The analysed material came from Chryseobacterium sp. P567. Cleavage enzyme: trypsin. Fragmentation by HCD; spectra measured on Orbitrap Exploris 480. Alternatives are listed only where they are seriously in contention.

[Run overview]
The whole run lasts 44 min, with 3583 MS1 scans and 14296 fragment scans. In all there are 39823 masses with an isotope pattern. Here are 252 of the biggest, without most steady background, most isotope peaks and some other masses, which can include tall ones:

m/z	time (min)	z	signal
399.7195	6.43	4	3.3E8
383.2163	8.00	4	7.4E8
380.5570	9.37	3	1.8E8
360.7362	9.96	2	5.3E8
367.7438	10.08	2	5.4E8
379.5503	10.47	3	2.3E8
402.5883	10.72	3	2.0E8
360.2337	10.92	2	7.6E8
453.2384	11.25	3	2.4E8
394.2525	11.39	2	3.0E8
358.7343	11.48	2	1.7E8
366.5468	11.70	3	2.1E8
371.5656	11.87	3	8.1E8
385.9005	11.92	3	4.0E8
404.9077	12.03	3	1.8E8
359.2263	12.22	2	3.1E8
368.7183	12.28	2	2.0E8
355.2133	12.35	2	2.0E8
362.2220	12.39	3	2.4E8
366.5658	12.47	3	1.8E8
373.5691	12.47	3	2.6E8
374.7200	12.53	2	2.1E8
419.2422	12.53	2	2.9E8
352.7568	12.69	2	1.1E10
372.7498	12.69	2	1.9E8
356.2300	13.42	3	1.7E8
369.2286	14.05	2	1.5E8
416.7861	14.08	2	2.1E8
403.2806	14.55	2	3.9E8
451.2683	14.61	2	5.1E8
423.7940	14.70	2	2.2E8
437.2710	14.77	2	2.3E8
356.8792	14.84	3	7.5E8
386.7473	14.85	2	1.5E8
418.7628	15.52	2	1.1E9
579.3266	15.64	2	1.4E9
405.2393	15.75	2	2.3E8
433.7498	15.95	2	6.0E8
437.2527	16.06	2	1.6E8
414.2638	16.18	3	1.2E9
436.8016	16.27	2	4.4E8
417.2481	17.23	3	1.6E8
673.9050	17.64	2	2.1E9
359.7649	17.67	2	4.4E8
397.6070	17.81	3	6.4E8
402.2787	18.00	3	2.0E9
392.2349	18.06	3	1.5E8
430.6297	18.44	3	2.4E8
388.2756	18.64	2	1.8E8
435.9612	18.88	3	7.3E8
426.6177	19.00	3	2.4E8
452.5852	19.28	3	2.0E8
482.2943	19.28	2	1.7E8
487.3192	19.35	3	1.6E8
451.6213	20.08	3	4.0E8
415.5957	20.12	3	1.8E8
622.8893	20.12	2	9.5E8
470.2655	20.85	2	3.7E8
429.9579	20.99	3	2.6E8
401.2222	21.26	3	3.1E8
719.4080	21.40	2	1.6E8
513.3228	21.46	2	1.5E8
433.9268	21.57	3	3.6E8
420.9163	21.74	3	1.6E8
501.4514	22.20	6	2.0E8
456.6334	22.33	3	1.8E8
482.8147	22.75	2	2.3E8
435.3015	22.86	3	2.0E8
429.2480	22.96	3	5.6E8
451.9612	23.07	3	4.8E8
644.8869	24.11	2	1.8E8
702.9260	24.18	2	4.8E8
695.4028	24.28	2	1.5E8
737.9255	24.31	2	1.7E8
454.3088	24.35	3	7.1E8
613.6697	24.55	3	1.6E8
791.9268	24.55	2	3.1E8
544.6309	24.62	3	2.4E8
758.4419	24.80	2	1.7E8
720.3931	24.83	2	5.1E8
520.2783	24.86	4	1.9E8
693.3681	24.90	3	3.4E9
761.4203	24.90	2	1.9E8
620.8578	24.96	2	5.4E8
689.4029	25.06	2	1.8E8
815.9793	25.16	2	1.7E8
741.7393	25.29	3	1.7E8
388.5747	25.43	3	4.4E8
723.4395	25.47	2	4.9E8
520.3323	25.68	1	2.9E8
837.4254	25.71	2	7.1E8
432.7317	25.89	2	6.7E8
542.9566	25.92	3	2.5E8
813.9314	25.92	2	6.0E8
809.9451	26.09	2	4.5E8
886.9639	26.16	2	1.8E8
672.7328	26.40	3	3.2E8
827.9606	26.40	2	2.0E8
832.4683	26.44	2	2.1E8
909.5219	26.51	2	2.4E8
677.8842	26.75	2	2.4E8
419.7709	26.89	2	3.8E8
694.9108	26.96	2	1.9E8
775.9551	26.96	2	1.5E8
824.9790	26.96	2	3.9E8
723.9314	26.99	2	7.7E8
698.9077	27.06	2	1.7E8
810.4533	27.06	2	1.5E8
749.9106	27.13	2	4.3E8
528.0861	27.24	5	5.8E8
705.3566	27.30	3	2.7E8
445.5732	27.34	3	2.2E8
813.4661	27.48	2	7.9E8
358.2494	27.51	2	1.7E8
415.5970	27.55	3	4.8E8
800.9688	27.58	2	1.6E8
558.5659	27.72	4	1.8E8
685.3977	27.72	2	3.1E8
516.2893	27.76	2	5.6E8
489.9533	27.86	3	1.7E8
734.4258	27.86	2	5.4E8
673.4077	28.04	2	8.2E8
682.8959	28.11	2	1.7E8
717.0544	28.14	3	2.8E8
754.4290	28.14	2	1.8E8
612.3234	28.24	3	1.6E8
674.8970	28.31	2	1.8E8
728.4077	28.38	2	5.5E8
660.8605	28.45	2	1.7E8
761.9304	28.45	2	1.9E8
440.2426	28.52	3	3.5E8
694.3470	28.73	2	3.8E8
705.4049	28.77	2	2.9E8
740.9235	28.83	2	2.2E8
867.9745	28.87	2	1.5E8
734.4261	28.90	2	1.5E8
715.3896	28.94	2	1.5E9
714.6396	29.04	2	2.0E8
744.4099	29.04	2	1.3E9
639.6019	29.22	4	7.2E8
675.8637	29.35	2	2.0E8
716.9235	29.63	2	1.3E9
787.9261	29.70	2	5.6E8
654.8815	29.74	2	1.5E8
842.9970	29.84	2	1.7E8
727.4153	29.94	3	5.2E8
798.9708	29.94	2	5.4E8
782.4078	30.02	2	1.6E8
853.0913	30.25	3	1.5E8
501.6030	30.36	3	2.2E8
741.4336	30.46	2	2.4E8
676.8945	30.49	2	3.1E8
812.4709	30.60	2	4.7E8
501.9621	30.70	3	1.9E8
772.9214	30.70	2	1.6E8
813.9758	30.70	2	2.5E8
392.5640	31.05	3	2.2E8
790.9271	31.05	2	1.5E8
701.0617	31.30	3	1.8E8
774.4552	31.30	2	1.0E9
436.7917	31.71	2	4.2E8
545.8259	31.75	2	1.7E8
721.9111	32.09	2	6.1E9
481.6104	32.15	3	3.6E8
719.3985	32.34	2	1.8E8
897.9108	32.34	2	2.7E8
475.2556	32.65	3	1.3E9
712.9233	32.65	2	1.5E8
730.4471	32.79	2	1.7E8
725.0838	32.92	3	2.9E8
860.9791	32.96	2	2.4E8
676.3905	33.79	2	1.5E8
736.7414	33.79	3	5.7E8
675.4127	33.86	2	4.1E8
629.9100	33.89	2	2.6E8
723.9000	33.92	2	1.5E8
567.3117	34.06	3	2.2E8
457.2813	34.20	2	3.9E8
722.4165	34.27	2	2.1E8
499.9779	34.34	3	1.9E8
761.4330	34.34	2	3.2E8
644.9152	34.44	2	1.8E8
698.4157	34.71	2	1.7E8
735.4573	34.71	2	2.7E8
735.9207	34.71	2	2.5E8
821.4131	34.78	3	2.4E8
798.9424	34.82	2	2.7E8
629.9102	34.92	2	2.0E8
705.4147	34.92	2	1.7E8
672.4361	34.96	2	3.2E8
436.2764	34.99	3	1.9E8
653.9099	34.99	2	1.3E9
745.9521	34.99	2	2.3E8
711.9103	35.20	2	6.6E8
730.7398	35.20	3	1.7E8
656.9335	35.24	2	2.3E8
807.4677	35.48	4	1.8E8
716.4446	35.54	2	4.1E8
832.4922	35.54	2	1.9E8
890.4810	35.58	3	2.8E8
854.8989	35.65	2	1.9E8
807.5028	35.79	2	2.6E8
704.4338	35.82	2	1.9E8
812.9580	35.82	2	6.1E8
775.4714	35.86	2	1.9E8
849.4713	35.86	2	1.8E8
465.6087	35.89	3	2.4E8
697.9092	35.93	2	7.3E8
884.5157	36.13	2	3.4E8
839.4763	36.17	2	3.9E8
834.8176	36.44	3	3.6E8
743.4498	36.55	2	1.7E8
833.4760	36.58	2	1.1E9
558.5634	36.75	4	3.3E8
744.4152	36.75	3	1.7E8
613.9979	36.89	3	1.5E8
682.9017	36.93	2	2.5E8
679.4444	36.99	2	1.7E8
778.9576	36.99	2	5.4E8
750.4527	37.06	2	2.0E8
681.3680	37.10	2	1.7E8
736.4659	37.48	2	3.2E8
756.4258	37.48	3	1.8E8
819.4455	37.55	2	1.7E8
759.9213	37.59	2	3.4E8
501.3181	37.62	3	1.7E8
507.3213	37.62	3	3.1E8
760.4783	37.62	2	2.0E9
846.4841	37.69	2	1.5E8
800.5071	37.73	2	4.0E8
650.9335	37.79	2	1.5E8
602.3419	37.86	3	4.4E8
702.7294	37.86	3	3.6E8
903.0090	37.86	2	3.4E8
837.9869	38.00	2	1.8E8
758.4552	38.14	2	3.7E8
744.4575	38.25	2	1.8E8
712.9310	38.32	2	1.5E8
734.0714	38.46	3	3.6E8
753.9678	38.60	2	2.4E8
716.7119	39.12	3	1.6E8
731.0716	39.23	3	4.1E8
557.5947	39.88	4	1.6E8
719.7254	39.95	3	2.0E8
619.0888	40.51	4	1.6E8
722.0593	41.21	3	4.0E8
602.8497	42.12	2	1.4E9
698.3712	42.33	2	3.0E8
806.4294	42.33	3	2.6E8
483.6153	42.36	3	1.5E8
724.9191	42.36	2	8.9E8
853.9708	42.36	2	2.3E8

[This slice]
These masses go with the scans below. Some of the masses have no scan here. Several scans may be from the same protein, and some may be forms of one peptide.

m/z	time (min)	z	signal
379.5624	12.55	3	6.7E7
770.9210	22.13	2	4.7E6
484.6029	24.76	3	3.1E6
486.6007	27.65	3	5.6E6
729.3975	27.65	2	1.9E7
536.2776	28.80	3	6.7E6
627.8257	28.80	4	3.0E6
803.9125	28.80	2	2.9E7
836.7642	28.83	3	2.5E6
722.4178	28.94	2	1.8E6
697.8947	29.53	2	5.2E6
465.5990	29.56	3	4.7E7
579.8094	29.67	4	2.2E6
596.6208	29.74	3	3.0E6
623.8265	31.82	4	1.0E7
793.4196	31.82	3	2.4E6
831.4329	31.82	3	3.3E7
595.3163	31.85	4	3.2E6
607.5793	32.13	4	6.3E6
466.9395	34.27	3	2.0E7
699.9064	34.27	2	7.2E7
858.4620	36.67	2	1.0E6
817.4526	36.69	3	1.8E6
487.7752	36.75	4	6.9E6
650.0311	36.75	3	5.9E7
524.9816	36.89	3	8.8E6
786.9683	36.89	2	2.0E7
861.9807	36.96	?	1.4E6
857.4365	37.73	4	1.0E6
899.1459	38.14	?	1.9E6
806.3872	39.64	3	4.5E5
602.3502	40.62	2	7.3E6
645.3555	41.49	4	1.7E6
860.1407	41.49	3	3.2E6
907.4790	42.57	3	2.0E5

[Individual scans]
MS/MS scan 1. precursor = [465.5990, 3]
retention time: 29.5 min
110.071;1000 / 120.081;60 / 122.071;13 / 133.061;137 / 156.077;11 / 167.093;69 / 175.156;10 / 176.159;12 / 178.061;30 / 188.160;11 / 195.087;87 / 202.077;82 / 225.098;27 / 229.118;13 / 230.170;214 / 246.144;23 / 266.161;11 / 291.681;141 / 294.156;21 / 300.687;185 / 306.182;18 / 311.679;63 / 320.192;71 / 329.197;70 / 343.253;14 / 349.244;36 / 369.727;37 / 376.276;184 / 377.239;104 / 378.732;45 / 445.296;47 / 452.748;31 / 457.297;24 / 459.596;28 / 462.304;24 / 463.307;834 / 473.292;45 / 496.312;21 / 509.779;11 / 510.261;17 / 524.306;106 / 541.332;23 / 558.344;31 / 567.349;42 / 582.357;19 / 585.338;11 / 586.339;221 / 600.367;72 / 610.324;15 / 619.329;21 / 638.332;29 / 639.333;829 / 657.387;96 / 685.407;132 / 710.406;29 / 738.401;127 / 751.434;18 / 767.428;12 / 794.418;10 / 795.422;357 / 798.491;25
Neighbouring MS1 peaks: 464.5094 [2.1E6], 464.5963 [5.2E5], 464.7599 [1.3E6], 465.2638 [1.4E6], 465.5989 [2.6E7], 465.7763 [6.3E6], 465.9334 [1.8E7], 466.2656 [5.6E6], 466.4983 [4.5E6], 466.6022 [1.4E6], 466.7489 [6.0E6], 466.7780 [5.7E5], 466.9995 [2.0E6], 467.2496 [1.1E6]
Annotation:
  110.071 imm H
  463.307 y2
  639.333 b3
  795.422 b5
  230.170 cleaved tag
  300.687 y3++
  376.276 y1
  291.681 y3-H2O++
  738.401 b4
  524.306 b2
  377.239 b1
  657.387 y4
  195.087 internal GH
  600.367 y3
  320.192 y4-H2O++
  329.197 y4++
  167.093 internal GH-CO
  120.081 imm F
  445.296 y2-H2O
  378.732 y5++
  369.727 y5-H2O++
  349.244 a1
  710.406 a4
  459.596 p-H2O+++
  225.098 internal HS
  294.156 internal VGH
  496.312 a2
  582.357 y3-H2O
  510.261 b7++
  767.428 a5
  509.779 y7++
Match: [TMT6plex]-FFDVGHSK[TMT6plex], high, 99%

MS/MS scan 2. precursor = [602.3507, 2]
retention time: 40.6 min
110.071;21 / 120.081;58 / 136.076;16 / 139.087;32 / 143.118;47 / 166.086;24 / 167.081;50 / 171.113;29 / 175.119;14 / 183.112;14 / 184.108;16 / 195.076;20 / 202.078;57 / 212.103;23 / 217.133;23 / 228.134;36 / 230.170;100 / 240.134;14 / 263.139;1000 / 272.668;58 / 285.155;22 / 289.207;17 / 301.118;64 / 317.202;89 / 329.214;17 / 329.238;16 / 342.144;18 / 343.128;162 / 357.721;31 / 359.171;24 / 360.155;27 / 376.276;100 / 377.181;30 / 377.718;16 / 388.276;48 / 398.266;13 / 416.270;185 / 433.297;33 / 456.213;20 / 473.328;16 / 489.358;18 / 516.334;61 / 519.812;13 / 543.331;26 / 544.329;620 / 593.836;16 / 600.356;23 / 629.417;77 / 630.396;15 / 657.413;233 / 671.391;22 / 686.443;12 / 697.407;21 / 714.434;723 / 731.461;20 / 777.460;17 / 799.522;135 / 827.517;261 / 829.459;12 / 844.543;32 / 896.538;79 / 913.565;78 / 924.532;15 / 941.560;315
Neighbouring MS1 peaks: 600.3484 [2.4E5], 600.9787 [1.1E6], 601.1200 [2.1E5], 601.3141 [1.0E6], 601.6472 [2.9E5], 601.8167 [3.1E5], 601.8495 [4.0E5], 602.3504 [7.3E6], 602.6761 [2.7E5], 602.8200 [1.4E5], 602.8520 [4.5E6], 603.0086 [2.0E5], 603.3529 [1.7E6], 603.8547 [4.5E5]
Annotation:
  263.139 y2
  714.434 b5
  544.329 b3
  941.560 b7
  827.517 b6
  657.413 b4
  416.270 b2
  799.522 a6
  230.170 cleaved tag
  317.202 b1
  913.565 a7
  629.417 a4
  516.334 a3
  120.081 imm F
  388.276 a2
  143.118 internal IG-CO
  228.134 internal VQ
  377.181 y3
  171.113 internal IG
  360.155 y3-NH3
  359.171 y3-H2O
  166.086 y1
  212.103 internal NP
  285.155 internal GLN
  697.407 b5-NH3
  289.207 a1
  184.108 internal NP-CO
  593.836 p-NH3++
  924.532 b7-NH3
  686.443 a5
Match: [TMT6plex]-SVQIGLNPF, high, 99%

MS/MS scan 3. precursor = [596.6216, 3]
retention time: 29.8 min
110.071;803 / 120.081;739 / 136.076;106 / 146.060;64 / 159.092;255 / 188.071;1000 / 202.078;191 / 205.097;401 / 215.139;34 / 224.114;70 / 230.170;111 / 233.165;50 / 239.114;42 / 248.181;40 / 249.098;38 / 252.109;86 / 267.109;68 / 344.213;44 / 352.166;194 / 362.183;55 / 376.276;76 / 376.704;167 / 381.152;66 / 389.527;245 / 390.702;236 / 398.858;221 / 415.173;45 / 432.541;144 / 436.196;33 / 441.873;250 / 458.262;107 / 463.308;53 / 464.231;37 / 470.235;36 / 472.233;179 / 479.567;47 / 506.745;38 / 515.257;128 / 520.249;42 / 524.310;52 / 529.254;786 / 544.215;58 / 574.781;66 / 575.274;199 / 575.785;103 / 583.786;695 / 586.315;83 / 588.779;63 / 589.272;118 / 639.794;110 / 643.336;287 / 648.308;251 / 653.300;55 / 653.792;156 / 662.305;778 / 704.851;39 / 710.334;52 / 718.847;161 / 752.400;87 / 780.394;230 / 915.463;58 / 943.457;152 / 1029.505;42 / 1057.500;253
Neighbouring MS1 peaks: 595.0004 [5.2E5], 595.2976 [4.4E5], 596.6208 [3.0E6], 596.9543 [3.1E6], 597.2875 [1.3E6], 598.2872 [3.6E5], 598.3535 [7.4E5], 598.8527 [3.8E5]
Annotation:
  110.071 imm H
  529.254 b8++
  662.305 b10++
  120.081 imm F
  205.097 y1
  643.336 b5
  159.092 imm W
  1057.500 b8
  390.702 b6++
  780.394 b6
  352.166 y2
  472.233 b7++
  718.847 b11++
  653.792 b10-NH3++
  943.457 b7
  589.272 b9-NH3++
  230.170 cleaved tag
  136.076 imm Y
  752.400 a6
  252.109 internal NH
  586.315 b4
  224.114 internal NH-CO
  267.109 internal HE
  381.152 internal NHE
  588.779 b9-H2O++
  915.463 a7
  544.215 internal YNHE
  653.300 b10-H2O++
  710.334 b11-NH3++
  415.173 internal HYN
  344.213 b1
  520.249 b8-H2O++
  1029.505 a8
  239.114 internal HE-CO
  249.098 internal HE-H2O
Match: [TMT6plex]-NNAGGHYNHELFW, high, 99%

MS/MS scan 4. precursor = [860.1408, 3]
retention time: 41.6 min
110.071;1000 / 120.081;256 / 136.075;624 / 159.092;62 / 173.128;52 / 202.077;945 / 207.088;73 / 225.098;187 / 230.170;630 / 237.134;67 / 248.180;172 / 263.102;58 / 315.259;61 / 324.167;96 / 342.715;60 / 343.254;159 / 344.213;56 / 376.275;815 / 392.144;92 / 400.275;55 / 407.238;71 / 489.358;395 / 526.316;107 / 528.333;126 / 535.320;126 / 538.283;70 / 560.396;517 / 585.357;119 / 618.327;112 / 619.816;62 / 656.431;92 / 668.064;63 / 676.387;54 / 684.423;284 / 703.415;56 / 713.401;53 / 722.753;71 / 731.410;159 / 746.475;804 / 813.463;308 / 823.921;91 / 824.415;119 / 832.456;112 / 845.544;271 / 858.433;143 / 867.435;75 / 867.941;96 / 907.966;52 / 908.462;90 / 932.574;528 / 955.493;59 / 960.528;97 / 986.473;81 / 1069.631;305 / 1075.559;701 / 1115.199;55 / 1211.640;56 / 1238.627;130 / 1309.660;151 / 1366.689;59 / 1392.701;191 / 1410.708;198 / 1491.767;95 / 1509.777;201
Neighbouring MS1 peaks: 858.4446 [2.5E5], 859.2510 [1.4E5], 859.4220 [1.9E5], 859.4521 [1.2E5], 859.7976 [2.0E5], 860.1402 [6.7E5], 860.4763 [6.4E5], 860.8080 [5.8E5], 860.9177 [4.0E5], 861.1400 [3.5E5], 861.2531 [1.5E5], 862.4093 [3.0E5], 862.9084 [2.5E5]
Annotation:
  110.071 imm H
  376.275 y1
  746.475 y4
  1075.559 b8
  230.170 cleaved tag
  136.075 imm Y
  932.574 y6
  560.396 y3
  489.358 y2
  813.463 b6
  1069.631 y7
  684.423 b5
  845.544 y5
  120.081 imm F
  1509.777 b12
  1410.708 b11
  1392.701 b11-H2O
  225.098 internal HS
  343.254 b1
  1309.660 b10
  858.433 b14-H2O++
  1238.627 b9
  535.320 y7++
  528.333 b3
  824.415 b13++ 13C
  585.357 b4
  526.316 y7-H2O++
  960.528 b7
  324.167 internal VHS
  867.941 b14++ 13C
  1491.767 b12-H2O
  656.431 a5
  392.144 internal EFD
  823.921 b13++
  908.462 b15-NH3++
  867.435 b14++
  207.088 internal HS-H2O
  237.134 internal VH
  159.092 imm W
  315.259 a1
  263.102 internal FD
  400.275 b2
  907.966 b15-H2O++
Match: [TMT6plex]-IGQGVEFDYATVHSVWAIK[TMT6plex], high, 99%

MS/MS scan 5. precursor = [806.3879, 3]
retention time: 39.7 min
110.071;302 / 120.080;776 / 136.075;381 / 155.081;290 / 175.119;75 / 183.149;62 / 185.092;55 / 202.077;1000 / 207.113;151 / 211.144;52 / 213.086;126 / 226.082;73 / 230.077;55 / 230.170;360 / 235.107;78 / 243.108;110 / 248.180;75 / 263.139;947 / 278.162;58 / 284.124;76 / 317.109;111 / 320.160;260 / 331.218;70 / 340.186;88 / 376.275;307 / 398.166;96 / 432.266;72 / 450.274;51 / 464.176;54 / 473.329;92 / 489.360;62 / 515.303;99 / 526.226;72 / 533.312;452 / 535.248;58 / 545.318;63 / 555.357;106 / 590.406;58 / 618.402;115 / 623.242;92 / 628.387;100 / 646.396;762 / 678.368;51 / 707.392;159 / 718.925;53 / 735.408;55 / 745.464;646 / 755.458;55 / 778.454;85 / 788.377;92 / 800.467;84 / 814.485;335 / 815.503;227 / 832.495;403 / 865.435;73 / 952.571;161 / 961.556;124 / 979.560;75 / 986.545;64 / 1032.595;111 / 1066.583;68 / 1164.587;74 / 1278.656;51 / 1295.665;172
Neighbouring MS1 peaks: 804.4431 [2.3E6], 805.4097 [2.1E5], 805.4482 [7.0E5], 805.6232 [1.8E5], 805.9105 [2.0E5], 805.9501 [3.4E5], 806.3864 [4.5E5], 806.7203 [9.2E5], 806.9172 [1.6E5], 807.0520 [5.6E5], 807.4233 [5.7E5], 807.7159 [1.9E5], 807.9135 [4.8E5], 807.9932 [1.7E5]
Annotation:
  263.139 y2
  120.080 imm F
  646.396 b4
  745.464 b5
  533.312 b3
  832.495 b6
  136.075 imm Y
  230.170 cleaved tag
  814.485 b6-H2O
  155.081 internal GP
  320.160 y3
  1295.665 b10
  207.113 internal SF-CO
  213.086 internal DP
  961.556 b7-H2O
  618.402 a4
  317.109 internal SND
  243.108 internal NQ
  628.387 b4-H2O
  515.303 b3-H2O
  398.166 internal PDAN
  235.107 internal SF
  284.124 internal PDA
  979.560 b7
  526.226 internal PDANQ
  432.266 b2
  331.218 b1
  185.092 internal DP-CO
  230.077 internal ND
  464.176 internal FSND
Match: [TMT6plex]-TTTIVSFSNDPDANQNYGPF, high, 99%

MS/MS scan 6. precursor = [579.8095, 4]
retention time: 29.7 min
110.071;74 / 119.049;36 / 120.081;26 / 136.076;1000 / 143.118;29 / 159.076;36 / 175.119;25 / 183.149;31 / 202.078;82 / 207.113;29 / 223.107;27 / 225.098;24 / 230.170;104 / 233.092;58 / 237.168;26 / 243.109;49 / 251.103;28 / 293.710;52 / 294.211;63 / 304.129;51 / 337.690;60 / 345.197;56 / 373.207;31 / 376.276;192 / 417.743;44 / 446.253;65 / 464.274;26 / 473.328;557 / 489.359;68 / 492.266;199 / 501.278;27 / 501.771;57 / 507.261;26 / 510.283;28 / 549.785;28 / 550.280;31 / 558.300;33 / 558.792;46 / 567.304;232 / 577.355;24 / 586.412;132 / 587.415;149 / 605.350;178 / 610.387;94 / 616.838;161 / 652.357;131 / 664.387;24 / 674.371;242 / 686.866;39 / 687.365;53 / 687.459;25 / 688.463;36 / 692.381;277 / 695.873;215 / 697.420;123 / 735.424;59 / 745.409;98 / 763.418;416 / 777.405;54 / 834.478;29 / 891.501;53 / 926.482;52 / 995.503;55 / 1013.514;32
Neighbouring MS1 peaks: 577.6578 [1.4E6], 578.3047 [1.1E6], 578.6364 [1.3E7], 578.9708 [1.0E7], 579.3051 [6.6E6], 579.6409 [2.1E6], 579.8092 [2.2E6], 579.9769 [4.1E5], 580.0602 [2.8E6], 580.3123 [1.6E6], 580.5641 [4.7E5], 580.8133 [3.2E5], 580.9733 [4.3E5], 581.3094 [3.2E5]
Annotation:
  136.076 imm Y
  473.328 y2
  763.418 b5
  692.381 b4
  674.371 b4-H2O
  567.304 y8++
  695.873 y11++
  492.266 b2
  376.276 y1
  605.350 b3
  616.838 y9++
  652.357 y10++
  697.420 y4
  230.170 cleaved tag
  745.409 b5-H2O
  610.387 y3
  110.071 imm H
  446.253 y6++
  735.424 a5
  233.092 internal YS-H2O
  501.771 y7-NH3++
  345.197 b1
  995.503 b7-H2O
  777.405 y12++
  687.365 y11-NH3++
  891.501 y6
  926.482 b6
  243.109 internal NQ
  558.792 y8-NH3++
  417.743 y5++
  686.866 y11-H2O++
  159.076 internal SA
  558.300 y8-H2O++
  1013.514 b7
  834.478 y5
  251.103 internal YS
  510.283 y7++
  223.107 internal YS-CO
  501.278 y7-H2O++
  464.274 a2
  237.168 y2++
  120.081 imm F
  225.098 internal HS
  577.355 a3
  664.387 a4
Match: [TMT6plex]-DFLSAYSAVNQGHSHPK[TMT6plex], high, 99%

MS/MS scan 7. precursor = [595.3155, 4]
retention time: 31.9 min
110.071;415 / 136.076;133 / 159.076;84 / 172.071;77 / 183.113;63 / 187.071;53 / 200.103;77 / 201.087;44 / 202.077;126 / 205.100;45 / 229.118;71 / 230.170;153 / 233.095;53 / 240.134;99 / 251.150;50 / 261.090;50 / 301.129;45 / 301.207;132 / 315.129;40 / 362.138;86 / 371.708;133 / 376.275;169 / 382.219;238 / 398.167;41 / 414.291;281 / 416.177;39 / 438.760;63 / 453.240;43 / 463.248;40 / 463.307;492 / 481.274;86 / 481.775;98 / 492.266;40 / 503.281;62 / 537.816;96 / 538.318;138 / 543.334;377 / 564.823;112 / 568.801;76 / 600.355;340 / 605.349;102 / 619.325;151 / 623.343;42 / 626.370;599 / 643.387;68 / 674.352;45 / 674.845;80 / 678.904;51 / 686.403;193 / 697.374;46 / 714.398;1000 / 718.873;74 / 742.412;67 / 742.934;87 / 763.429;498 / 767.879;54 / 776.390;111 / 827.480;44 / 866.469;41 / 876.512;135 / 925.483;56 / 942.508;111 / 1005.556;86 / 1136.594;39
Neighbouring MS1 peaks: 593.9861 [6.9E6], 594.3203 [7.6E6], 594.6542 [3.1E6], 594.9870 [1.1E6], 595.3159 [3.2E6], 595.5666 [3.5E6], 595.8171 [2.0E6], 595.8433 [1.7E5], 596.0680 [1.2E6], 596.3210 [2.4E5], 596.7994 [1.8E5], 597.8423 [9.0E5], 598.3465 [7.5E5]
Annotation:
  714.398 b5
  626.370 y3
  763.429 y4
  463.307 y2
  110.071 imm H
  543.334 b3
  600.355 b4
  414.291 b2
  382.219 y4++
  686.403 a5
  376.275 y1
  230.170 cleaved tag
  619.325 y8++
  876.512 y5
  136.076 imm Y
  301.207 b1
  776.390 y11++
  942.508 b7
  362.138 internal TME
  1005.556 y6
  159.076 internal EG-CO
  674.845 y9-NH3++
  172.071 internal GN
  200.103 internal AQ
  568.801 y7++
  718.873 y10++
  229.118 internal ID
  438.760 y5++
  503.281 y6++
  925.483 b7-NH3
  767.879 y11-NH3++
  187.071 internal EG
  233.095 internal TM
  261.090 internal ME
  251.150 internal IH
  697.374 b5-NH3
  301.129 internal HY
  674.352 y9-H2O++
  205.100 internal TM-CO
  827.480 b6
  315.129 internal DAQ
  1136.594 y7
  416.177 internal DAQT
Match: [TMT6plex]-ALEGNIDAQTMEIHYSK[TMT6plex], high, 99%

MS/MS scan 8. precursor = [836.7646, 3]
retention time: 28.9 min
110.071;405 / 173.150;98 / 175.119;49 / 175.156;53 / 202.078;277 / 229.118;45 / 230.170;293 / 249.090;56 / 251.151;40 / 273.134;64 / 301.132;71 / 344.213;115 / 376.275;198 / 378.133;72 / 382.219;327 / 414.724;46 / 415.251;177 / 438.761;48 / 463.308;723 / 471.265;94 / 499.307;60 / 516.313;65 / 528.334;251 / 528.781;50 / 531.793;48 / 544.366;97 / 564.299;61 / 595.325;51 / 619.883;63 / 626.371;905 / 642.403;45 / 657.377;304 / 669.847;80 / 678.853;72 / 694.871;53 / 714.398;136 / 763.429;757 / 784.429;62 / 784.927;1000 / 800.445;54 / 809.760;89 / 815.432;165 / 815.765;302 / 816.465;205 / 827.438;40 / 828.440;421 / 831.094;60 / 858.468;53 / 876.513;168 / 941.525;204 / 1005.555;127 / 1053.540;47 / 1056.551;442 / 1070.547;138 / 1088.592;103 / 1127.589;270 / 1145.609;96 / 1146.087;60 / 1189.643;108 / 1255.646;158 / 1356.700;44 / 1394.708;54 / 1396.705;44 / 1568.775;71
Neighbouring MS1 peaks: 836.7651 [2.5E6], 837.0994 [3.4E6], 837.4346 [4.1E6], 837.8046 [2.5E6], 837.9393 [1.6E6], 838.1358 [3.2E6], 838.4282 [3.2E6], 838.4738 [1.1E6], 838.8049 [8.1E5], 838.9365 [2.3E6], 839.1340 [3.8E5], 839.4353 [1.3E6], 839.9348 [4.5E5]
Compared with scan 7, the neutral mass is about 130.04 Da heavier. Recurring here: that scan's y1, y2, y3, y4, y4++, y5, y5++ and y6.
Annotation:
  626.371 y3
  763.429 y4
  463.308 y2
  1056.551 b8
  828.440 b6
  110.071 imm H
  382.219 y4++
  657.377 b4
  815.765 p-CH4SO+++ 13C
  230.170 cleaved tag
  1127.589 b9
  528.334 b3
  941.525 b7
  376.275 y1
  415.251 b2
  876.513 y5
  815.432 p-CH4SO+++
  1255.646 b10
  714.398 b5
  1005.555 y6
  344.213 b1
  1189.643 y8-CH4SO
  1088.592 y7-CH4SO
  378.133 internal TM[Oxidation]E
  1568.775 b13-CH4SO
  301.132 internal HY
  273.134 internal HY-CO
  831.094 p-NH3+++
  249.090 internal TM[Oxidation]
  800.445 a6
  438.761 y5++
  229.118 internal ID
  1356.700 b11
  251.151 internal IH
Match: [TMT6plex]-NALEGNIDAQTM[Oxidation]EIHYSK[TMT6plex], high, 99%

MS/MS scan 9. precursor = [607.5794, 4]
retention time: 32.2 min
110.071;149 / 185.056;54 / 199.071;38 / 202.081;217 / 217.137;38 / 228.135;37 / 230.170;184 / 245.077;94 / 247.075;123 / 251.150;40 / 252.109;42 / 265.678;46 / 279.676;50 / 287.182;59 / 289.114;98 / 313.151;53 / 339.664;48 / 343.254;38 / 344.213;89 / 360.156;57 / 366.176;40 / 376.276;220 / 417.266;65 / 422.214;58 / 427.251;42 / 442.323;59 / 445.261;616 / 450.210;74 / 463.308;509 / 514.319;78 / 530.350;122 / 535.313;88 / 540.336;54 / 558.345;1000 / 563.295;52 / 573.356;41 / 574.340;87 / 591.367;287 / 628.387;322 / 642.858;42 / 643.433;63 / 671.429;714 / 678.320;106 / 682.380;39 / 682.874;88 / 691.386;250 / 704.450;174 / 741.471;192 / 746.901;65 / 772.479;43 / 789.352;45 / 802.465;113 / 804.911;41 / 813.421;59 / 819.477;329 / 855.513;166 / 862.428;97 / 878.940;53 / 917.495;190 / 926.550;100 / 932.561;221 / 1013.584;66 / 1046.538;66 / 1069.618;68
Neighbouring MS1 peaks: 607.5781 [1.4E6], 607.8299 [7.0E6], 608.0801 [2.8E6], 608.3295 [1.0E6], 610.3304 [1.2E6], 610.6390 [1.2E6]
Annotation:
  558.345 b3
  671.429 b4
  445.261 b2
  463.308 y2
  819.477 y5
  591.367 y3
  691.386 y10++
  932.561 y6
  376.276 y1
  917.495 b6
  230.170 cleaved tag
  704.450 y4
  110.071 imm H
  247.075 internal MD
  530.350 a3
  802.465 b5
  678.320 internal PTNHLD
  862.428 b13++
  245.077 internal DE
  344.213 b1
  535.313 y7++
  682.874 y10-NH3++
  574.340 y3-NH3
  450.210 internal PTNH
  1069.618 y7
  1046.538 b7
  417.266 a2
  746.901 y11-H2O++
  643.433 a4
  813.421 y12++
  287.182 y3-H2O++
  360.156 internal IMD
  540.336 b3-H2O
  878.940 y13++
  313.151 internal PTN
  563.295 internal PTNHL
  252.109 internal NH
  642.858 y9++
  427.251 b2-H2O
  573.356 y3-H2O
  804.911 b12++
  366.176 internal HLD
  251.150 internal HL
  682.380 y10-H2O++
Match: [TMT6plex]-NTLIMDEPTNHLDIQSK[TMT6plex], high, 99%

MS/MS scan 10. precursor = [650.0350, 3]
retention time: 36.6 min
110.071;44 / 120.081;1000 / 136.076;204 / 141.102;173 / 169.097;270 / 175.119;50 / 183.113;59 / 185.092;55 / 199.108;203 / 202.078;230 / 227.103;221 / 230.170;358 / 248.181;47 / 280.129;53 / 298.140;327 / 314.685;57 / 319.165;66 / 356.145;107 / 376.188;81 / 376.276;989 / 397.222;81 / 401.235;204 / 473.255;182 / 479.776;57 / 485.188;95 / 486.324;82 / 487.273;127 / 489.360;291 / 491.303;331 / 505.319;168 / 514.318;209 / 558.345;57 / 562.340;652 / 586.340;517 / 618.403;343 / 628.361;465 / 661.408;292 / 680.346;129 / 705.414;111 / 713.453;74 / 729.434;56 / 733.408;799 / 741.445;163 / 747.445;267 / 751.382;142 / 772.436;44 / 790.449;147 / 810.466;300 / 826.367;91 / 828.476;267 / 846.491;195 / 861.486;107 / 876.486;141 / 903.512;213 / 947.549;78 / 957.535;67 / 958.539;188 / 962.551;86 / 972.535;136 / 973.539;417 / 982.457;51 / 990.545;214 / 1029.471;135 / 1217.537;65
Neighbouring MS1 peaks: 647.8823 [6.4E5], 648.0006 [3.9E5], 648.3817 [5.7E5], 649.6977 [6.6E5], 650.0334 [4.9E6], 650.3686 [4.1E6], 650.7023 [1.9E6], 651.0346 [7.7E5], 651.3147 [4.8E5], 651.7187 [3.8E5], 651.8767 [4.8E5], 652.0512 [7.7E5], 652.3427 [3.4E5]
Annotation:
  120.081 imm F
  376.276 y1
  733.408 b5
  562.340 y3
  586.340 b4
  230.170 cleaved tag
  491.303 y2
  298.140 internal PAE
  661.408 y4
  169.097 internal PA
  828.476 b6-H2O
  990.545 b8
  903.512 b7
  846.491 b6
  958.539 y7
  473.255 b3
  141.102 internal PA-CO
  790.449 y5
  972.535 b8-H2O
  705.414 a5
  861.486 y6
  962.551 a8
  479.776 y7++
  558.345 a4
  185.092 internal SP
  280.129 internal PAE-H2O
  772.436 y5-H2O
Match: [TMT6plex]-DGALFIGSPAEVADK[TMT6plex], fairly high, 90%
Likely interfering peptide: [TMT6plex]-GNINISFPEEEIK[TMT6plex] (3+, m/z 650.03): b2 401.235, y2 489.360, b3 514.318, y3 618.403, b4 628.361, b5 741.445, y4 747.445, y5 876.486, y6 973.539

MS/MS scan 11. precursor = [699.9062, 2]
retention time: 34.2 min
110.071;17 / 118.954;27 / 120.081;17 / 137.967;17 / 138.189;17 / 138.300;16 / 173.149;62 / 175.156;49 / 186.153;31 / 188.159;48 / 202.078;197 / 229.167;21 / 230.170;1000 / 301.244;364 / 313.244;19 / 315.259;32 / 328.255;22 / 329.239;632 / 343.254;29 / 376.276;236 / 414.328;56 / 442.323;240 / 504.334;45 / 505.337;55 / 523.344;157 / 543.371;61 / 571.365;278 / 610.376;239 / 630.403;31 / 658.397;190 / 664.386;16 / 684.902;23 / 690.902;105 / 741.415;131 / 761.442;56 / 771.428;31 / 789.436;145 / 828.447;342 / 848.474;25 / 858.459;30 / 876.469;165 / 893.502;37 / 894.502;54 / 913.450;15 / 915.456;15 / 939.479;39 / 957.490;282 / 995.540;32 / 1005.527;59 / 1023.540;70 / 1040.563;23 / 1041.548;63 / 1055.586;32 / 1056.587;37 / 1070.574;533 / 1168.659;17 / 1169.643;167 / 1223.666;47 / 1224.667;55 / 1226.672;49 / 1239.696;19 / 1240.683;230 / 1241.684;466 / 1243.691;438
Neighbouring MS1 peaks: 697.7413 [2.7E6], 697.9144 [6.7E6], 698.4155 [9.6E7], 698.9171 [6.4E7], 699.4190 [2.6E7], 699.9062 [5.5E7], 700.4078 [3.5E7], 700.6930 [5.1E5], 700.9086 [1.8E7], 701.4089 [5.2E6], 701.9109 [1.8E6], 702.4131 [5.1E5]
Annotation:
  230.170 cleaved tag
  329.239 b1
  1070.574 y7
  301.244 a1
  828.447 y5
  957.490 y6
  571.365 b3
  442.323 b2
  610.376 y3
  376.276 y1
  658.397 b4
  876.469 b6
  523.344 y2
  789.436 b5
  741.415 y4
  690.902 p-H2O++
  1023.540 b7
  543.371 a3
  1005.527 b7-H2O
  761.442 a5
  414.328 a2
  939.479 y6-H2O
  995.540 a7
  630.403 a4
  771.428 b5-H2O
  858.459 b6-H2O
  848.474 a6
  120.081 imm F
Match: [TMT6plex]-VIESMSFK[TMT6plex], high, 99%

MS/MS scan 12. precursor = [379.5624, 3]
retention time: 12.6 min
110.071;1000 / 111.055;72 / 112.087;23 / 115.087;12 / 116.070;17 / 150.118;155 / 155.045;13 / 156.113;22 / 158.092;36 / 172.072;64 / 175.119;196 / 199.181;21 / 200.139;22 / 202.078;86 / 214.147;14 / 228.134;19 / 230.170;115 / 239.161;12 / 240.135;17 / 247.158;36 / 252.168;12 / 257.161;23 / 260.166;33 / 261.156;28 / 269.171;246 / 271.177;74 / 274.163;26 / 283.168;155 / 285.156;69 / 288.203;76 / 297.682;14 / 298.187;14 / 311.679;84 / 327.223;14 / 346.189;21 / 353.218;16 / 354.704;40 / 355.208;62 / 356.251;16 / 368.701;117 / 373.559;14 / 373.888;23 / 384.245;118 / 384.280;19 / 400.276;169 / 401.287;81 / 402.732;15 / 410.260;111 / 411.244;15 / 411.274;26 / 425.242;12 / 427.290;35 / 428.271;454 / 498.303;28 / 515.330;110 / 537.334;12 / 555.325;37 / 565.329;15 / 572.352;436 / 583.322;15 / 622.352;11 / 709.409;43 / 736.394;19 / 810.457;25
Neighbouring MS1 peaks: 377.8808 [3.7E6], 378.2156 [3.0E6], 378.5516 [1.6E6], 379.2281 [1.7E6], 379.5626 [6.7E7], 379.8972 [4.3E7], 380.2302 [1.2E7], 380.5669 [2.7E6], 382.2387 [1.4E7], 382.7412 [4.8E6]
Annotation:
  110.071 imm H
  428.271 b2
  572.352 y5
  175.119 y1
  400.276 a2
  283.168 b3++
  368.701 b5++
  230.170 cleaved tag
  410.260 b2-H2O
  515.330 y4
  311.679 b4++
  401.287 y3
  288.203 y2
  271.177 y2-NH3
  285.156 internal GNI
  172.072 internal GN
  355.208 y6++
  709.409 y6
  555.325 y5-NH3
  158.092 y1-NH3
  498.303 y4-NH3
  274.163 b3-H2O++
  810.457 y7
  112.087 imm R-NH3
  373.888 p-NH3+++
  200.139 internal NI-CO
  736.394 b5
  228.134 internal NI
  565.329 b3
  373.559 p-H2O+++
  327.223 b1
  425.242 b6++
  537.334 a3
  622.352 b4
Match: [TMT6plex]-PTHGNIIR, high, 99%

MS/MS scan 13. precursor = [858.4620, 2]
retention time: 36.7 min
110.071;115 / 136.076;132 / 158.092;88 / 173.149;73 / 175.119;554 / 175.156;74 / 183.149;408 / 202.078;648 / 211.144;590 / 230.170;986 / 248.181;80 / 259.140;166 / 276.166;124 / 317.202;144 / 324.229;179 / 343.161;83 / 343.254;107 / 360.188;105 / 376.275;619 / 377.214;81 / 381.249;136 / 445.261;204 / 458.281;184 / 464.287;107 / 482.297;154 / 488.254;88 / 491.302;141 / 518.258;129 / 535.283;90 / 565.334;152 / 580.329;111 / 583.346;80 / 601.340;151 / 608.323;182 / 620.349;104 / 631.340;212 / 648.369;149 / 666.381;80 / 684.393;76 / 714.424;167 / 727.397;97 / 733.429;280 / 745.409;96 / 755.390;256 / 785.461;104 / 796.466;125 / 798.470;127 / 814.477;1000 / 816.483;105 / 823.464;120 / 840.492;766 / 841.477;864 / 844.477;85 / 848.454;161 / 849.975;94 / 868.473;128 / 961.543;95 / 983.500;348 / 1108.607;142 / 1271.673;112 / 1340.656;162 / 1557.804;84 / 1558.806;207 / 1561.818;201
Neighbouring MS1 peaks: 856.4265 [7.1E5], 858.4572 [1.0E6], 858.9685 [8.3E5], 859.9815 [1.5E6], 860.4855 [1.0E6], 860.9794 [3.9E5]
Annotation:
  230.170 cleaved tag
  376.275 y1
  983.500 b6
  733.429 y4
  755.390 b4
  445.261 b2
  608.323 b3
  1340.656 b9
  848.454 y5
  317.202 b1
  1108.607 y7
  491.302 y2
  136.076 imm Y
  868.473 b5
  1271.673 y8
  580.329 a3
  620.349 y3
  727.397 a4
  961.543 y6
Match: [TMT6plex]-SQYFIDLEDK[TMT6plex], high, 99%

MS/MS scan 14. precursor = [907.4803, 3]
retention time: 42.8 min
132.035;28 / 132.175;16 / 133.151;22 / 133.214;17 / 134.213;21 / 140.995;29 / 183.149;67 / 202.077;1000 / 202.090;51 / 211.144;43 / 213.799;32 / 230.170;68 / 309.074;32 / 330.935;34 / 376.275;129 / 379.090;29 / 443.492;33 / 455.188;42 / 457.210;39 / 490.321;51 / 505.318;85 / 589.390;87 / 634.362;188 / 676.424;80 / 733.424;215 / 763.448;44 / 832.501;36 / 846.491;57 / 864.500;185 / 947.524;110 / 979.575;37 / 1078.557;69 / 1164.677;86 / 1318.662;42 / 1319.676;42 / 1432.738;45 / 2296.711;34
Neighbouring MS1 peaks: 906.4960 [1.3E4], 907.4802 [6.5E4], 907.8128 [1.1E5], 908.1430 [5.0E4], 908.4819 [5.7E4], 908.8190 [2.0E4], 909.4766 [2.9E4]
Annotation:
  733.424 y4
  634.362 y3
  864.500 b6
  376.275 y1
  947.524 y6
  589.390 b3
  505.318 y2
  676.424 b4
  1078.557 y7
  230.170 cleaved tag
  183.149 internal PL-CO
  846.491 b6-H2O
  490.321 b2
  1432.738 b11
  763.448 b5
  211.144 internal PL
  455.188 internal PNQD
  1319.676 b10 13C
  1318.662 b10
  457.210 internal PLMD
  832.501 y5
Match: [TMT6plex]-LFVSSTPNQDNPLMDVVEEK[TMT6plex], high, 99%

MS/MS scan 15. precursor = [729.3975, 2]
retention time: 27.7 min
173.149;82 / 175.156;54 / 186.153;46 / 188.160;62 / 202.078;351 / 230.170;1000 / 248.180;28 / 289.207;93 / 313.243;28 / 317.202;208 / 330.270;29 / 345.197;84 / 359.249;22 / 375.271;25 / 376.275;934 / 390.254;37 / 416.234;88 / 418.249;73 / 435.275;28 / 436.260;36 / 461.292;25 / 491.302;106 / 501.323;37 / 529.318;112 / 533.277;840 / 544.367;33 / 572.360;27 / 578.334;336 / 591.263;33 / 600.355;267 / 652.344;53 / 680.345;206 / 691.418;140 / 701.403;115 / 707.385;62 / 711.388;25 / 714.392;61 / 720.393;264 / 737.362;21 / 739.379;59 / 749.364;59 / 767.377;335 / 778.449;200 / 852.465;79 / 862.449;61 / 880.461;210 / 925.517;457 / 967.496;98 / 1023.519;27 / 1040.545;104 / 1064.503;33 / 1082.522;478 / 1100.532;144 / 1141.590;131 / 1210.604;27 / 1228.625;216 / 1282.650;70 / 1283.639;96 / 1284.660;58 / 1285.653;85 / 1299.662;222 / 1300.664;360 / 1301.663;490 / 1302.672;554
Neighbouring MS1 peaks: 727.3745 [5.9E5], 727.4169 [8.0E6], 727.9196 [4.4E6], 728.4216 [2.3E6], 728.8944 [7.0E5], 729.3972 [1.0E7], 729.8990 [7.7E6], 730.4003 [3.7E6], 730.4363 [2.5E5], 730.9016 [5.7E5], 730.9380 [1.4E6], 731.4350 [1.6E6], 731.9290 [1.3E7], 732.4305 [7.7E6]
Annotation:
  230.170 cleaved tag
  376.275 y1
  533.277 b3
  1082.522 b8
  925.517 y6
  578.334 y3
  767.377 b5
  720.393 p-H2O++
  880.461 b6
  317.202 b1
  680.345 b4
  778.449 y5
  691.418 y4
  1141.590 y8
  491.302 y2
  1040.545 y7
  967.496 b7
  289.207 a1
  852.465 a6
  418.249 b2
  862.449 b6-H2O
  739.379 a5
  749.364 b5-H2O
  390.254 a2
  1064.503 b8-H2O
  1023.519 y7-NH3
  359.249 y1-NH3
Match: [TMT6plex]-STDFSISDK[TMT6plex], high, 99%

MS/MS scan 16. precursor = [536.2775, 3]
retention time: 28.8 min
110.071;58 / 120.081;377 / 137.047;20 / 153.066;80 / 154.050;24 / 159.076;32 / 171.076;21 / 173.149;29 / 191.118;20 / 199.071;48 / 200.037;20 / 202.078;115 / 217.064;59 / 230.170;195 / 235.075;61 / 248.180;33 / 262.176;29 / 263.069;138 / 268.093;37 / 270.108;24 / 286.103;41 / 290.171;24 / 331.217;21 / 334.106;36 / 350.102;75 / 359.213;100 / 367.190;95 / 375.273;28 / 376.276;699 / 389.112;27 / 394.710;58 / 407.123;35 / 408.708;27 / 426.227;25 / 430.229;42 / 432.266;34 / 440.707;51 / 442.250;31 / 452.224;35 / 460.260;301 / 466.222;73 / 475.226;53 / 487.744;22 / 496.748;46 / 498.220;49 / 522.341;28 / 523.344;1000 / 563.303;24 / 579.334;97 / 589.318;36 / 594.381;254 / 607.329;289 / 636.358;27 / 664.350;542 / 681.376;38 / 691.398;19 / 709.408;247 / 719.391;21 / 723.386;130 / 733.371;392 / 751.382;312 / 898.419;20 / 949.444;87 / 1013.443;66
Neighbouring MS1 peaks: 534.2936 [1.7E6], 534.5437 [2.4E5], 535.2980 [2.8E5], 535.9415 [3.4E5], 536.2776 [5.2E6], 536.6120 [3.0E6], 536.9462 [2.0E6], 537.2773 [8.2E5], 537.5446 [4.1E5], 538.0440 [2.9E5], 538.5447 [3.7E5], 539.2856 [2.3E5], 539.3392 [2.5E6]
Annotation:
  523.344 y2
  376.276 y1
  664.350 b4
  733.371 b5-H2O
  120.081 imm F
  751.382 b5
  460.260 b2
  607.329 b3
  594.381 y3
  709.408 y4
  230.170 cleaved tag
  263.069 internal M[Oxidation]D
  723.386 a5
  359.213 b1
  579.334 a3
  949.444 b7-CH4SO
  350.102 internal SM[Oxidation]D
  1013.443 b7
  235.075 internal SM[Oxidation]
  217.064 internal SM[Oxidation]-H2O
  589.318 b3-H2O
  334.106 internal M[Oxidation]DA
  407.123 internal GSM[Oxidation]D
  432.266 a2
  442.250 b2-H2O
  262.176 y2++
  636.358 a4
  331.217 a1
  898.419 b6
  691.398 y4-H2O
Match: [TMT6plex]-ETFGSM[Oxidation]DAFK[TMT6plex], high, 99%

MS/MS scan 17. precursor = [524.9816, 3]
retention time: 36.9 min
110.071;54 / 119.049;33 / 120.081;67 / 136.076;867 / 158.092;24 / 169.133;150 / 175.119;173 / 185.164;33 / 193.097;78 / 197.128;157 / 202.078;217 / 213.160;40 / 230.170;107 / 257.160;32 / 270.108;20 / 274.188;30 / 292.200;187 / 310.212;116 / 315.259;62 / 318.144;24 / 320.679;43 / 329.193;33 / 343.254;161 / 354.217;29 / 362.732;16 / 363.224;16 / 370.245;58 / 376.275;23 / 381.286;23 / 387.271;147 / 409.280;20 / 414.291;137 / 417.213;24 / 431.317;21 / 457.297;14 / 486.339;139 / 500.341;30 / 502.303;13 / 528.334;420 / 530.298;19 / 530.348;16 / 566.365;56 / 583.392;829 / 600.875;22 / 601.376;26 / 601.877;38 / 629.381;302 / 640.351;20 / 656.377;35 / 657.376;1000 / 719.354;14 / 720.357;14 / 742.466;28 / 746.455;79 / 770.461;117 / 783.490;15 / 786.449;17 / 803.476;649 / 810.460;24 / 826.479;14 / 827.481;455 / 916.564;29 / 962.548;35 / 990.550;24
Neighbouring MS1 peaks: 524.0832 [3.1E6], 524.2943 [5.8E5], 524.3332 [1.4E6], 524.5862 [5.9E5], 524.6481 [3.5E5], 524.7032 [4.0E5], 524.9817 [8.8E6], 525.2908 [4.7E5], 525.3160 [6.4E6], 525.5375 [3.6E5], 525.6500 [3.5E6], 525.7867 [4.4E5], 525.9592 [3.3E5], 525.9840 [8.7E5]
Annotation:
  657.376 b4
  136.076 imm Y
  583.392 y5
  803.476 y7
  827.481 b6
  528.334 b3
  629.381 a4
  292.200 y5++
  175.119 y1
  343.254 b1
  197.128 internal PV
  169.133 internal PV-CO
  387.271 y3
  486.339 y4
  414.291 b2
  770.461 b5
  310.212 internal PVL
  230.170 cleaved tag
  746.455 y6
  315.259 a1
  370.245 y3-NH3
  566.365 y5-NH3
  213.160 internal VL
  962.548 a7
  185.164 internal VL-CO
  257.160 y2-NH3
  500.341 a3
  274.188 y2
  916.564 y8
  742.466 a5
  417.213 internal GYPV
  318.144 internal GYP
  990.550 b7
  158.092 y1-NH3
  810.460 b6-NH3
  640.351 b4-NH3
  409.280 internal PVLV
  786.449 y7-NH3
Match: [TMT6plex]-IANEIGYPVLVR, high, 99%

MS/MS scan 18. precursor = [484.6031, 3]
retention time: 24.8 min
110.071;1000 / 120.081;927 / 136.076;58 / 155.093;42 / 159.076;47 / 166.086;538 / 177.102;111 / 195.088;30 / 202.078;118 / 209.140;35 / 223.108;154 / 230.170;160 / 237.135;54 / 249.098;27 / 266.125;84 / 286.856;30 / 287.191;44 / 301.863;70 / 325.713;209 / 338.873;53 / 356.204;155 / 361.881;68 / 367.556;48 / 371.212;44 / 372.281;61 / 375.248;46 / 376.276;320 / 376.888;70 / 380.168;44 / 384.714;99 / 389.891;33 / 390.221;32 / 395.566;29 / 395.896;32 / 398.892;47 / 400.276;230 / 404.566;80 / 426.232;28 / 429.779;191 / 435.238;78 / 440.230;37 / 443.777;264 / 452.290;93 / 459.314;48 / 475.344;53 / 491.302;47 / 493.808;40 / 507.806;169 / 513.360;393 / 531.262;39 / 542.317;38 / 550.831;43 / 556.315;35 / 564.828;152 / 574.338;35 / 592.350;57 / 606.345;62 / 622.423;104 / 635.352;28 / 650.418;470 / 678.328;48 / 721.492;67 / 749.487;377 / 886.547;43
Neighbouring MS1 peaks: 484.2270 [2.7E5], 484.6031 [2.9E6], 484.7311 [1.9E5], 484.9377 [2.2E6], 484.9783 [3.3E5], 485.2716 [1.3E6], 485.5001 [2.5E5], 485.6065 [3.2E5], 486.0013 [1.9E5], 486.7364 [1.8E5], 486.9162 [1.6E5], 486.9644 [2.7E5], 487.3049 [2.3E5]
Annotation:
  110.071 imm H
  120.081 imm F
  166.086 y1
  650.418 b4
  513.360 b3
  749.487 b5
  443.777 b6++
  400.276 b2
  325.713 b4++
  507.806 b7++
  230.170 cleaved tag
  223.108 y2
  564.828 b8++
  622.423 a4
  266.125 internal HQ
  721.492 a5
  606.345 b9-H2O++
  372.281 a2
  237.135 internal HV
  159.076 internal TG
  375.248 b5++
  380.168 internal HQN
  287.191 b1
  886.547 b6
  209.140 internal HV-CO
  556.315 b8-NH3++
  635.352 b10-NH3++
Match: [TMT6plex]-GLLHVHQNTGF, high, 99%

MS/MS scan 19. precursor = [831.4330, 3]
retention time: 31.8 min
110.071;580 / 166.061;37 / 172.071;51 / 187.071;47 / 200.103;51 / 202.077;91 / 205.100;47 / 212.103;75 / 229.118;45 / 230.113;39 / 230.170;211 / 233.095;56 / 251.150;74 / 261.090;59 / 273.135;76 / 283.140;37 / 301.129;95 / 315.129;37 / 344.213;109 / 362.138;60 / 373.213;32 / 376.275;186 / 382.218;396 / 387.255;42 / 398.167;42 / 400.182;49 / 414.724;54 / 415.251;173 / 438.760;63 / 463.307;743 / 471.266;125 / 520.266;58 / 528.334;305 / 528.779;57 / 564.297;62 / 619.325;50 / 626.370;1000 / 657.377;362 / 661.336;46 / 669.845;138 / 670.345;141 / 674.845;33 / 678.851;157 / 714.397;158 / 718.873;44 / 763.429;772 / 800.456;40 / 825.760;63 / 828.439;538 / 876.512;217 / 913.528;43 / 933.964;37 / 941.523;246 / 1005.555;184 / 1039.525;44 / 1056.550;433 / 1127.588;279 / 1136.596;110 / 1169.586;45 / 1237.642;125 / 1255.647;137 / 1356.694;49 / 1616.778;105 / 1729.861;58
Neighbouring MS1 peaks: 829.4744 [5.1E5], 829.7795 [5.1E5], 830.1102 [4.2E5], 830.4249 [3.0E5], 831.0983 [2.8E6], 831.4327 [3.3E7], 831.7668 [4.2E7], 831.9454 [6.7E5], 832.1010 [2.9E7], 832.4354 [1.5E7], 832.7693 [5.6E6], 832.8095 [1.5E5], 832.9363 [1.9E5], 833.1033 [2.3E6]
Against scan 8, the neutral mass is about 15.99 Da lighter. Recurring here: scan 8's y1, y2, y3, y4, y4++, y5, y5++ and y6.
Annotation:
  626.370 y3
  763.429 y4
  463.307 y2
  110.071 imm H
  828.439 b6
  1056.550 b8
  382.218 y4++
  657.377 b4
  528.334 b3
  1127.588 b9
  941.523 b7
  876.512 y5
  230.170 cleaved tag
  376.275 y1
  1005.555 y6
  415.251 b2
  714.397 b5
  1255.647 b10
  1237.642 y8
  1136.596 y7
  344.213 b1
  1616.778 b13
  301.129 internal HY
  273.135 internal HY-CO
  212.103 internal QT-H2O
  251.150 internal IH
  825.760 p-NH3+++
  438.760 y5++
  362.138 internal TME
  261.090 internal ME
  1729.861 b14
  233.095 internal TM
  200.103 internal AQ
  172.071 internal GN
  619.325 y8++
  400.182 internal GNID
  1356.694 b11
  187.071 internal EG
  205.100 internal TM-CO
  229.118 internal ID
  1039.525 y16++
  718.873 y10++
  913.528 a7
  387.255 a2
  230.113 internal QT
  933.964 b15++
  315.129 internal DAQ
  674.845 y9-NH3++
  373.213 y4-H2O++
Match: [TMT6plex]-NALEGNIDAQTMEIHYSK[TMT6plex], high, 99%

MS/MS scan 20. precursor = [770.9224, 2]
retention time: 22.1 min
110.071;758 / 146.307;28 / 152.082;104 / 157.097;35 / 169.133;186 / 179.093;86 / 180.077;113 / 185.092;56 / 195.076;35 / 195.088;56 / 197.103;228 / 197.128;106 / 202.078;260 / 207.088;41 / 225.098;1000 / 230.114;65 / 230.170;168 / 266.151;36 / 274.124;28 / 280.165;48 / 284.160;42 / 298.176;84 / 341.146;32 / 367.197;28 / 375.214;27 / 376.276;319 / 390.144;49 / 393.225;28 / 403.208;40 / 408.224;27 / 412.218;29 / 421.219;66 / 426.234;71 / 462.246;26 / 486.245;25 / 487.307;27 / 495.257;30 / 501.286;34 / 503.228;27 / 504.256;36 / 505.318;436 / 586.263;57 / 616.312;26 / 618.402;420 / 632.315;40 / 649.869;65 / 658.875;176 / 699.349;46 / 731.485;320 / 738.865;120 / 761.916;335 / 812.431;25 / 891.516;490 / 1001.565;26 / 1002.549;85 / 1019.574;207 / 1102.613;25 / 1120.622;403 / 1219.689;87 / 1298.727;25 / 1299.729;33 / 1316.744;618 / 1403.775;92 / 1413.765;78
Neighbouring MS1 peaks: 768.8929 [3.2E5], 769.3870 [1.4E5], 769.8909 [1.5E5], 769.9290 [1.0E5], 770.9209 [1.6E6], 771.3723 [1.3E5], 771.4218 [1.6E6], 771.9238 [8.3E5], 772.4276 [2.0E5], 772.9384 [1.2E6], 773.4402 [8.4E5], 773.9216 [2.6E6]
Annotation:
  225.098 b2
  110.071 imm H
  1316.744 y9
  891.516 y5
  505.318 y2
  618.402 y3
  1120.622 y7
  761.916 p-H2O++
  731.485 y4
  376.276 y1
  197.103 a2
  1019.574 y6
  169.133 internal PV-CO
  658.875 y9++
  230.170 cleaved tag
  197.128 internal PV
  1403.775 y10
  1219.689 y8
  1002.549 y6-NH3
  298.176 internal PVT
  426.234 internal PVTQ
  421.219 b4
  230.114 internal TQ
  649.869 y9-H2O++
  586.263 internal PVTQC[Carbamidomethyl]
  185.092 internal SP
  390.144 internal TQC[Carbamidomethyl]
  280.165 internal PVT-H2O
  699.349 internal PVTQC[Carbamidomethyl]L
  284.160 internal SPV
  207.088 b2-H2O
  403.208 b4-H2O
  632.315 b6-H2O
  504.256 b5-H2O
  266.151 internal SPV-H2O
  157.097 internal SP-CO
  501.286 y6-H2O++
  1299.729 y9-H2O 13C
  274.124 internal C[Carbamidomethyl]L
  393.225 a4
  487.307 y2-H2O
  503.228 internal TQC[Carbamidomethyl]L
  1001.565 y6-H2O
  1102.613 y7-H2O
  1298.727 y9-H2O
Match: HSPVTQC[Carbamidomethyl]LIEK[TMT6plex], high, 99%

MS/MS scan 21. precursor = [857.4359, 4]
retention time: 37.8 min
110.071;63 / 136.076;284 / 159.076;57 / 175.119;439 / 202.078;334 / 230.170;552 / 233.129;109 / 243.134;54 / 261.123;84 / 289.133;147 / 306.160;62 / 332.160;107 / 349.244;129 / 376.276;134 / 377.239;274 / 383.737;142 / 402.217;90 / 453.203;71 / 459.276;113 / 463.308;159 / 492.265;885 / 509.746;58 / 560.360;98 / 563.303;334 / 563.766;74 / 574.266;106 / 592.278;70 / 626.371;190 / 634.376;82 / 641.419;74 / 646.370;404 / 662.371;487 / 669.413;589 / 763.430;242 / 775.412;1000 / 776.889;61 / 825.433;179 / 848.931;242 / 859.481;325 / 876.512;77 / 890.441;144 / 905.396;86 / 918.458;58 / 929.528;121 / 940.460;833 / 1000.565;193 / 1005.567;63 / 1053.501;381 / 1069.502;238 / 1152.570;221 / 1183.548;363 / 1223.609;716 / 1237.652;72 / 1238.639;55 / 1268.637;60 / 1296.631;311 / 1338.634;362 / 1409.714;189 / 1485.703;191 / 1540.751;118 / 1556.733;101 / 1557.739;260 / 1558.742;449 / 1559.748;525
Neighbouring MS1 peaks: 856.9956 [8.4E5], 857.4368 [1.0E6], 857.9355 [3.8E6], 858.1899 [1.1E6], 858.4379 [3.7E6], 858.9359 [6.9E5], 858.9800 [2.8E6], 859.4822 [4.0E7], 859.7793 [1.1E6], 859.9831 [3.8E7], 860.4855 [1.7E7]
Annotation:
  669.413 b4
  230.170 cleaved tag
  859.481 y5-NH3
  136.076 imm Y
  763.430 y4
  1000.565 b7
  626.371 y3
  463.308 y2
  376.276 y1
  929.528 b6
  459.276 b2
  876.512 y5
  641.419 a4
  1237.652 y8
  110.071 imm H
  918.458 y14++
Match: [TMT6plex]-QTPLPYAYN[Deamidated]ALEGNIDAQTMEIHYSK[TMT6plex], low, 45%; else [TMT6plex]-QTPLPYAYNALEGN[Deamidated]IDAQTMEIHYSK[TMT6plex], very low, 30%; else [TMT6plex]-QTPLPYAYNALEGNIDAQ[Deamidated]TMEIHYSK[TMT6plex], very low, 10%

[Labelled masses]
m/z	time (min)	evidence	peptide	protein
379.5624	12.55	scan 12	[TMT6plex]-PTHGNIIR	rocD
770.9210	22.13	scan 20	HSPVTQC[Carbamidomethyl]LIEK[TMT6plex]	carB
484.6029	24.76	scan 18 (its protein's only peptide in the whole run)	[TMT6plex]-GLLHVHQNTGF	Dihydrofolate synthase/folylpolyglutamate synthase (A0A411DRZ6) (rests on one peptide)
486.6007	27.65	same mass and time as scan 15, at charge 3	[TMT6plex]-STDFSISDK[TMT6plex]	carB
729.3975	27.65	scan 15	[TMT6plex]-STDFSISDK[TMT6plex]	carB
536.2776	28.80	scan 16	[TMT6plex]-ETFGSM[Oxidation]DAFK[TMT6plex]	Superoxide dismutase (A0A411DNS1)
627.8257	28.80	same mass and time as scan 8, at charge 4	[TMT6plex]-NALEGNIDAQTM[Oxidation]EIHYSK[TMT6plex]	Superoxide dismutase (A0A411DNS1)
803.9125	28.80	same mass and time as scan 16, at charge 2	[TMT6plex]-ETFGSM[Oxidation]DAFK[TMT6plex]	Superoxide dismutase (A0A411DNS1)
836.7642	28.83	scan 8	[TMT6plex]-NALEGNIDAQTM[Oxidation]EIHYSK[TMT6plex]	Superoxide dismutase (A0A411DNS1)
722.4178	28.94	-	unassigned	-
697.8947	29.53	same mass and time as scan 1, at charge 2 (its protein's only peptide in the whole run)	[TMT6plex]-FFDVGHSK[TMT6plex]	TolC family protein (A0A411DI96) (rests on one peptide)
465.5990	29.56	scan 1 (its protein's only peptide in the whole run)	[TMT6plex]-FFDVGHSK[TMT6plex]	TolC family protein (A0A411DI96) (rests on one peptide)
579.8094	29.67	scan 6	[TMT6plex]-DFLSAYSAVNQGHSHPK[TMT6plex]	rocD
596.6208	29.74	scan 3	[TMT6plex]-NNAGGHYNHELFW	Superoxide dismutase (A0A411DNS1)
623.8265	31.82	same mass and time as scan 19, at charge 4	[TMT6plex]-NALEGNIDAQTMEIHYSK[TMT6plex]	Superoxide dismutase (A0A411DNS1)
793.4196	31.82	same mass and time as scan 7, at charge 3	[TMT6plex]-ALEGNIDAQTMEIHYSK[TMT6plex]	Superoxide dismutase (A0A411DNS1)
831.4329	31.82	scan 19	[TMT6plex]-NALEGNIDAQTMEIHYSK[TMT6plex]	Superoxide dismutase (A0A411DNS1)
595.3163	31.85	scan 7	[TMT6plex]-ALEGNIDAQTMEIHYSK[TMT6plex]	Superoxide dismutase (A0A411DNS1)
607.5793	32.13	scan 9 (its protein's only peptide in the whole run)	[TMT6plex]-NTLIMDEPTNHLDIQSK[TMT6plex]	Probable ATP-binding protein YbiT (A0A411DJZ8) (rests on one peptide)
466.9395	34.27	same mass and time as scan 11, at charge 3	[TMT6plex]-VIESMSFK[TMT6plex]	carB
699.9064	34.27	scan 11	[TMT6plex]-VIESMSFK[TMT6plex]	carB
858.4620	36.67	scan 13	[TMT6plex]-SQYFIDLEDK[TMT6plex]	rocD
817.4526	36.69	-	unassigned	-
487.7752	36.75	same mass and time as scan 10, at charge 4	[TMT6plex]-DGALFIGSPAEVADK[TMT6plex]	LLM class flavin-dependent oxidoreductase (A0A411DPB8)
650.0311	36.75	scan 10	[TMT6plex]-DGALFIGSPAEVADK[TMT6plex]	LLM class flavin-dependent oxidoreductase (A0A411DPB8)
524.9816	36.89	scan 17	[TMT6plex]-IANEIGYPVLVR	carB
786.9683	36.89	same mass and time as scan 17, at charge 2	[TMT6plex]-IANEIGYPVLVR	carB
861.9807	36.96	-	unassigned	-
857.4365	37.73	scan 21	[TMT6plex]-QTPLPYAYN[Deamidated]ALEGNIDAQTMEIHYSK[TMT6plex] (uncertain)	Superoxide dismutase (A0A411DNS1)
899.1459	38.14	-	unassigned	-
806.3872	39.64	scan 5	[TMT6plex]-TTTIVSFSNDPDANQNYGPF	rocD
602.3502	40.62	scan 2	[TMT6plex]-SVQIGLNPF	ruvB
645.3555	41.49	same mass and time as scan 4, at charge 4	[TMT6plex]-IGQGVEFDYATVHSVWAIK[TMT6plex]	carB
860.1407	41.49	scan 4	[TMT6plex]-IGQGVEFDYATVHSVWAIK[TMT6plex]	carB
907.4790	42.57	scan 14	[TMT6plex]-LFVSSTPNQDNPLMDVVEEK[TMT6plex]	Superoxide dismutase (A0A411DNS1)

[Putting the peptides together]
- Scans 3, 7, 8, 14, 16, 19 and 21: 6 peptides of Superoxide dismutase (EU348_12600, A0A411DNS1, Chryseobacterium indologenes). These scans cover residues 24-49, 88-100, 121-130 and 156-175 of its 224 residues.
- Scans 4, 11, 15, 17 and 20: 5 peptides of Carbamoyl phosphate synthase large chain (carB, A0A411DKQ7, Chryseobacterium indologenes). These scans cover residues 197-207, 565-583, 600-608, 697-708 and 1048-1055 of its 1059 residues.
- Scans 5, 6, 12 and 13: 4 peptides of ornithine aminotransferase (rocD, A0AAD0YWK2, Chryseobacterium indologenes). These scans cover residues 10-19, 50-66, 151-170 and 381-388 of its 416 residues.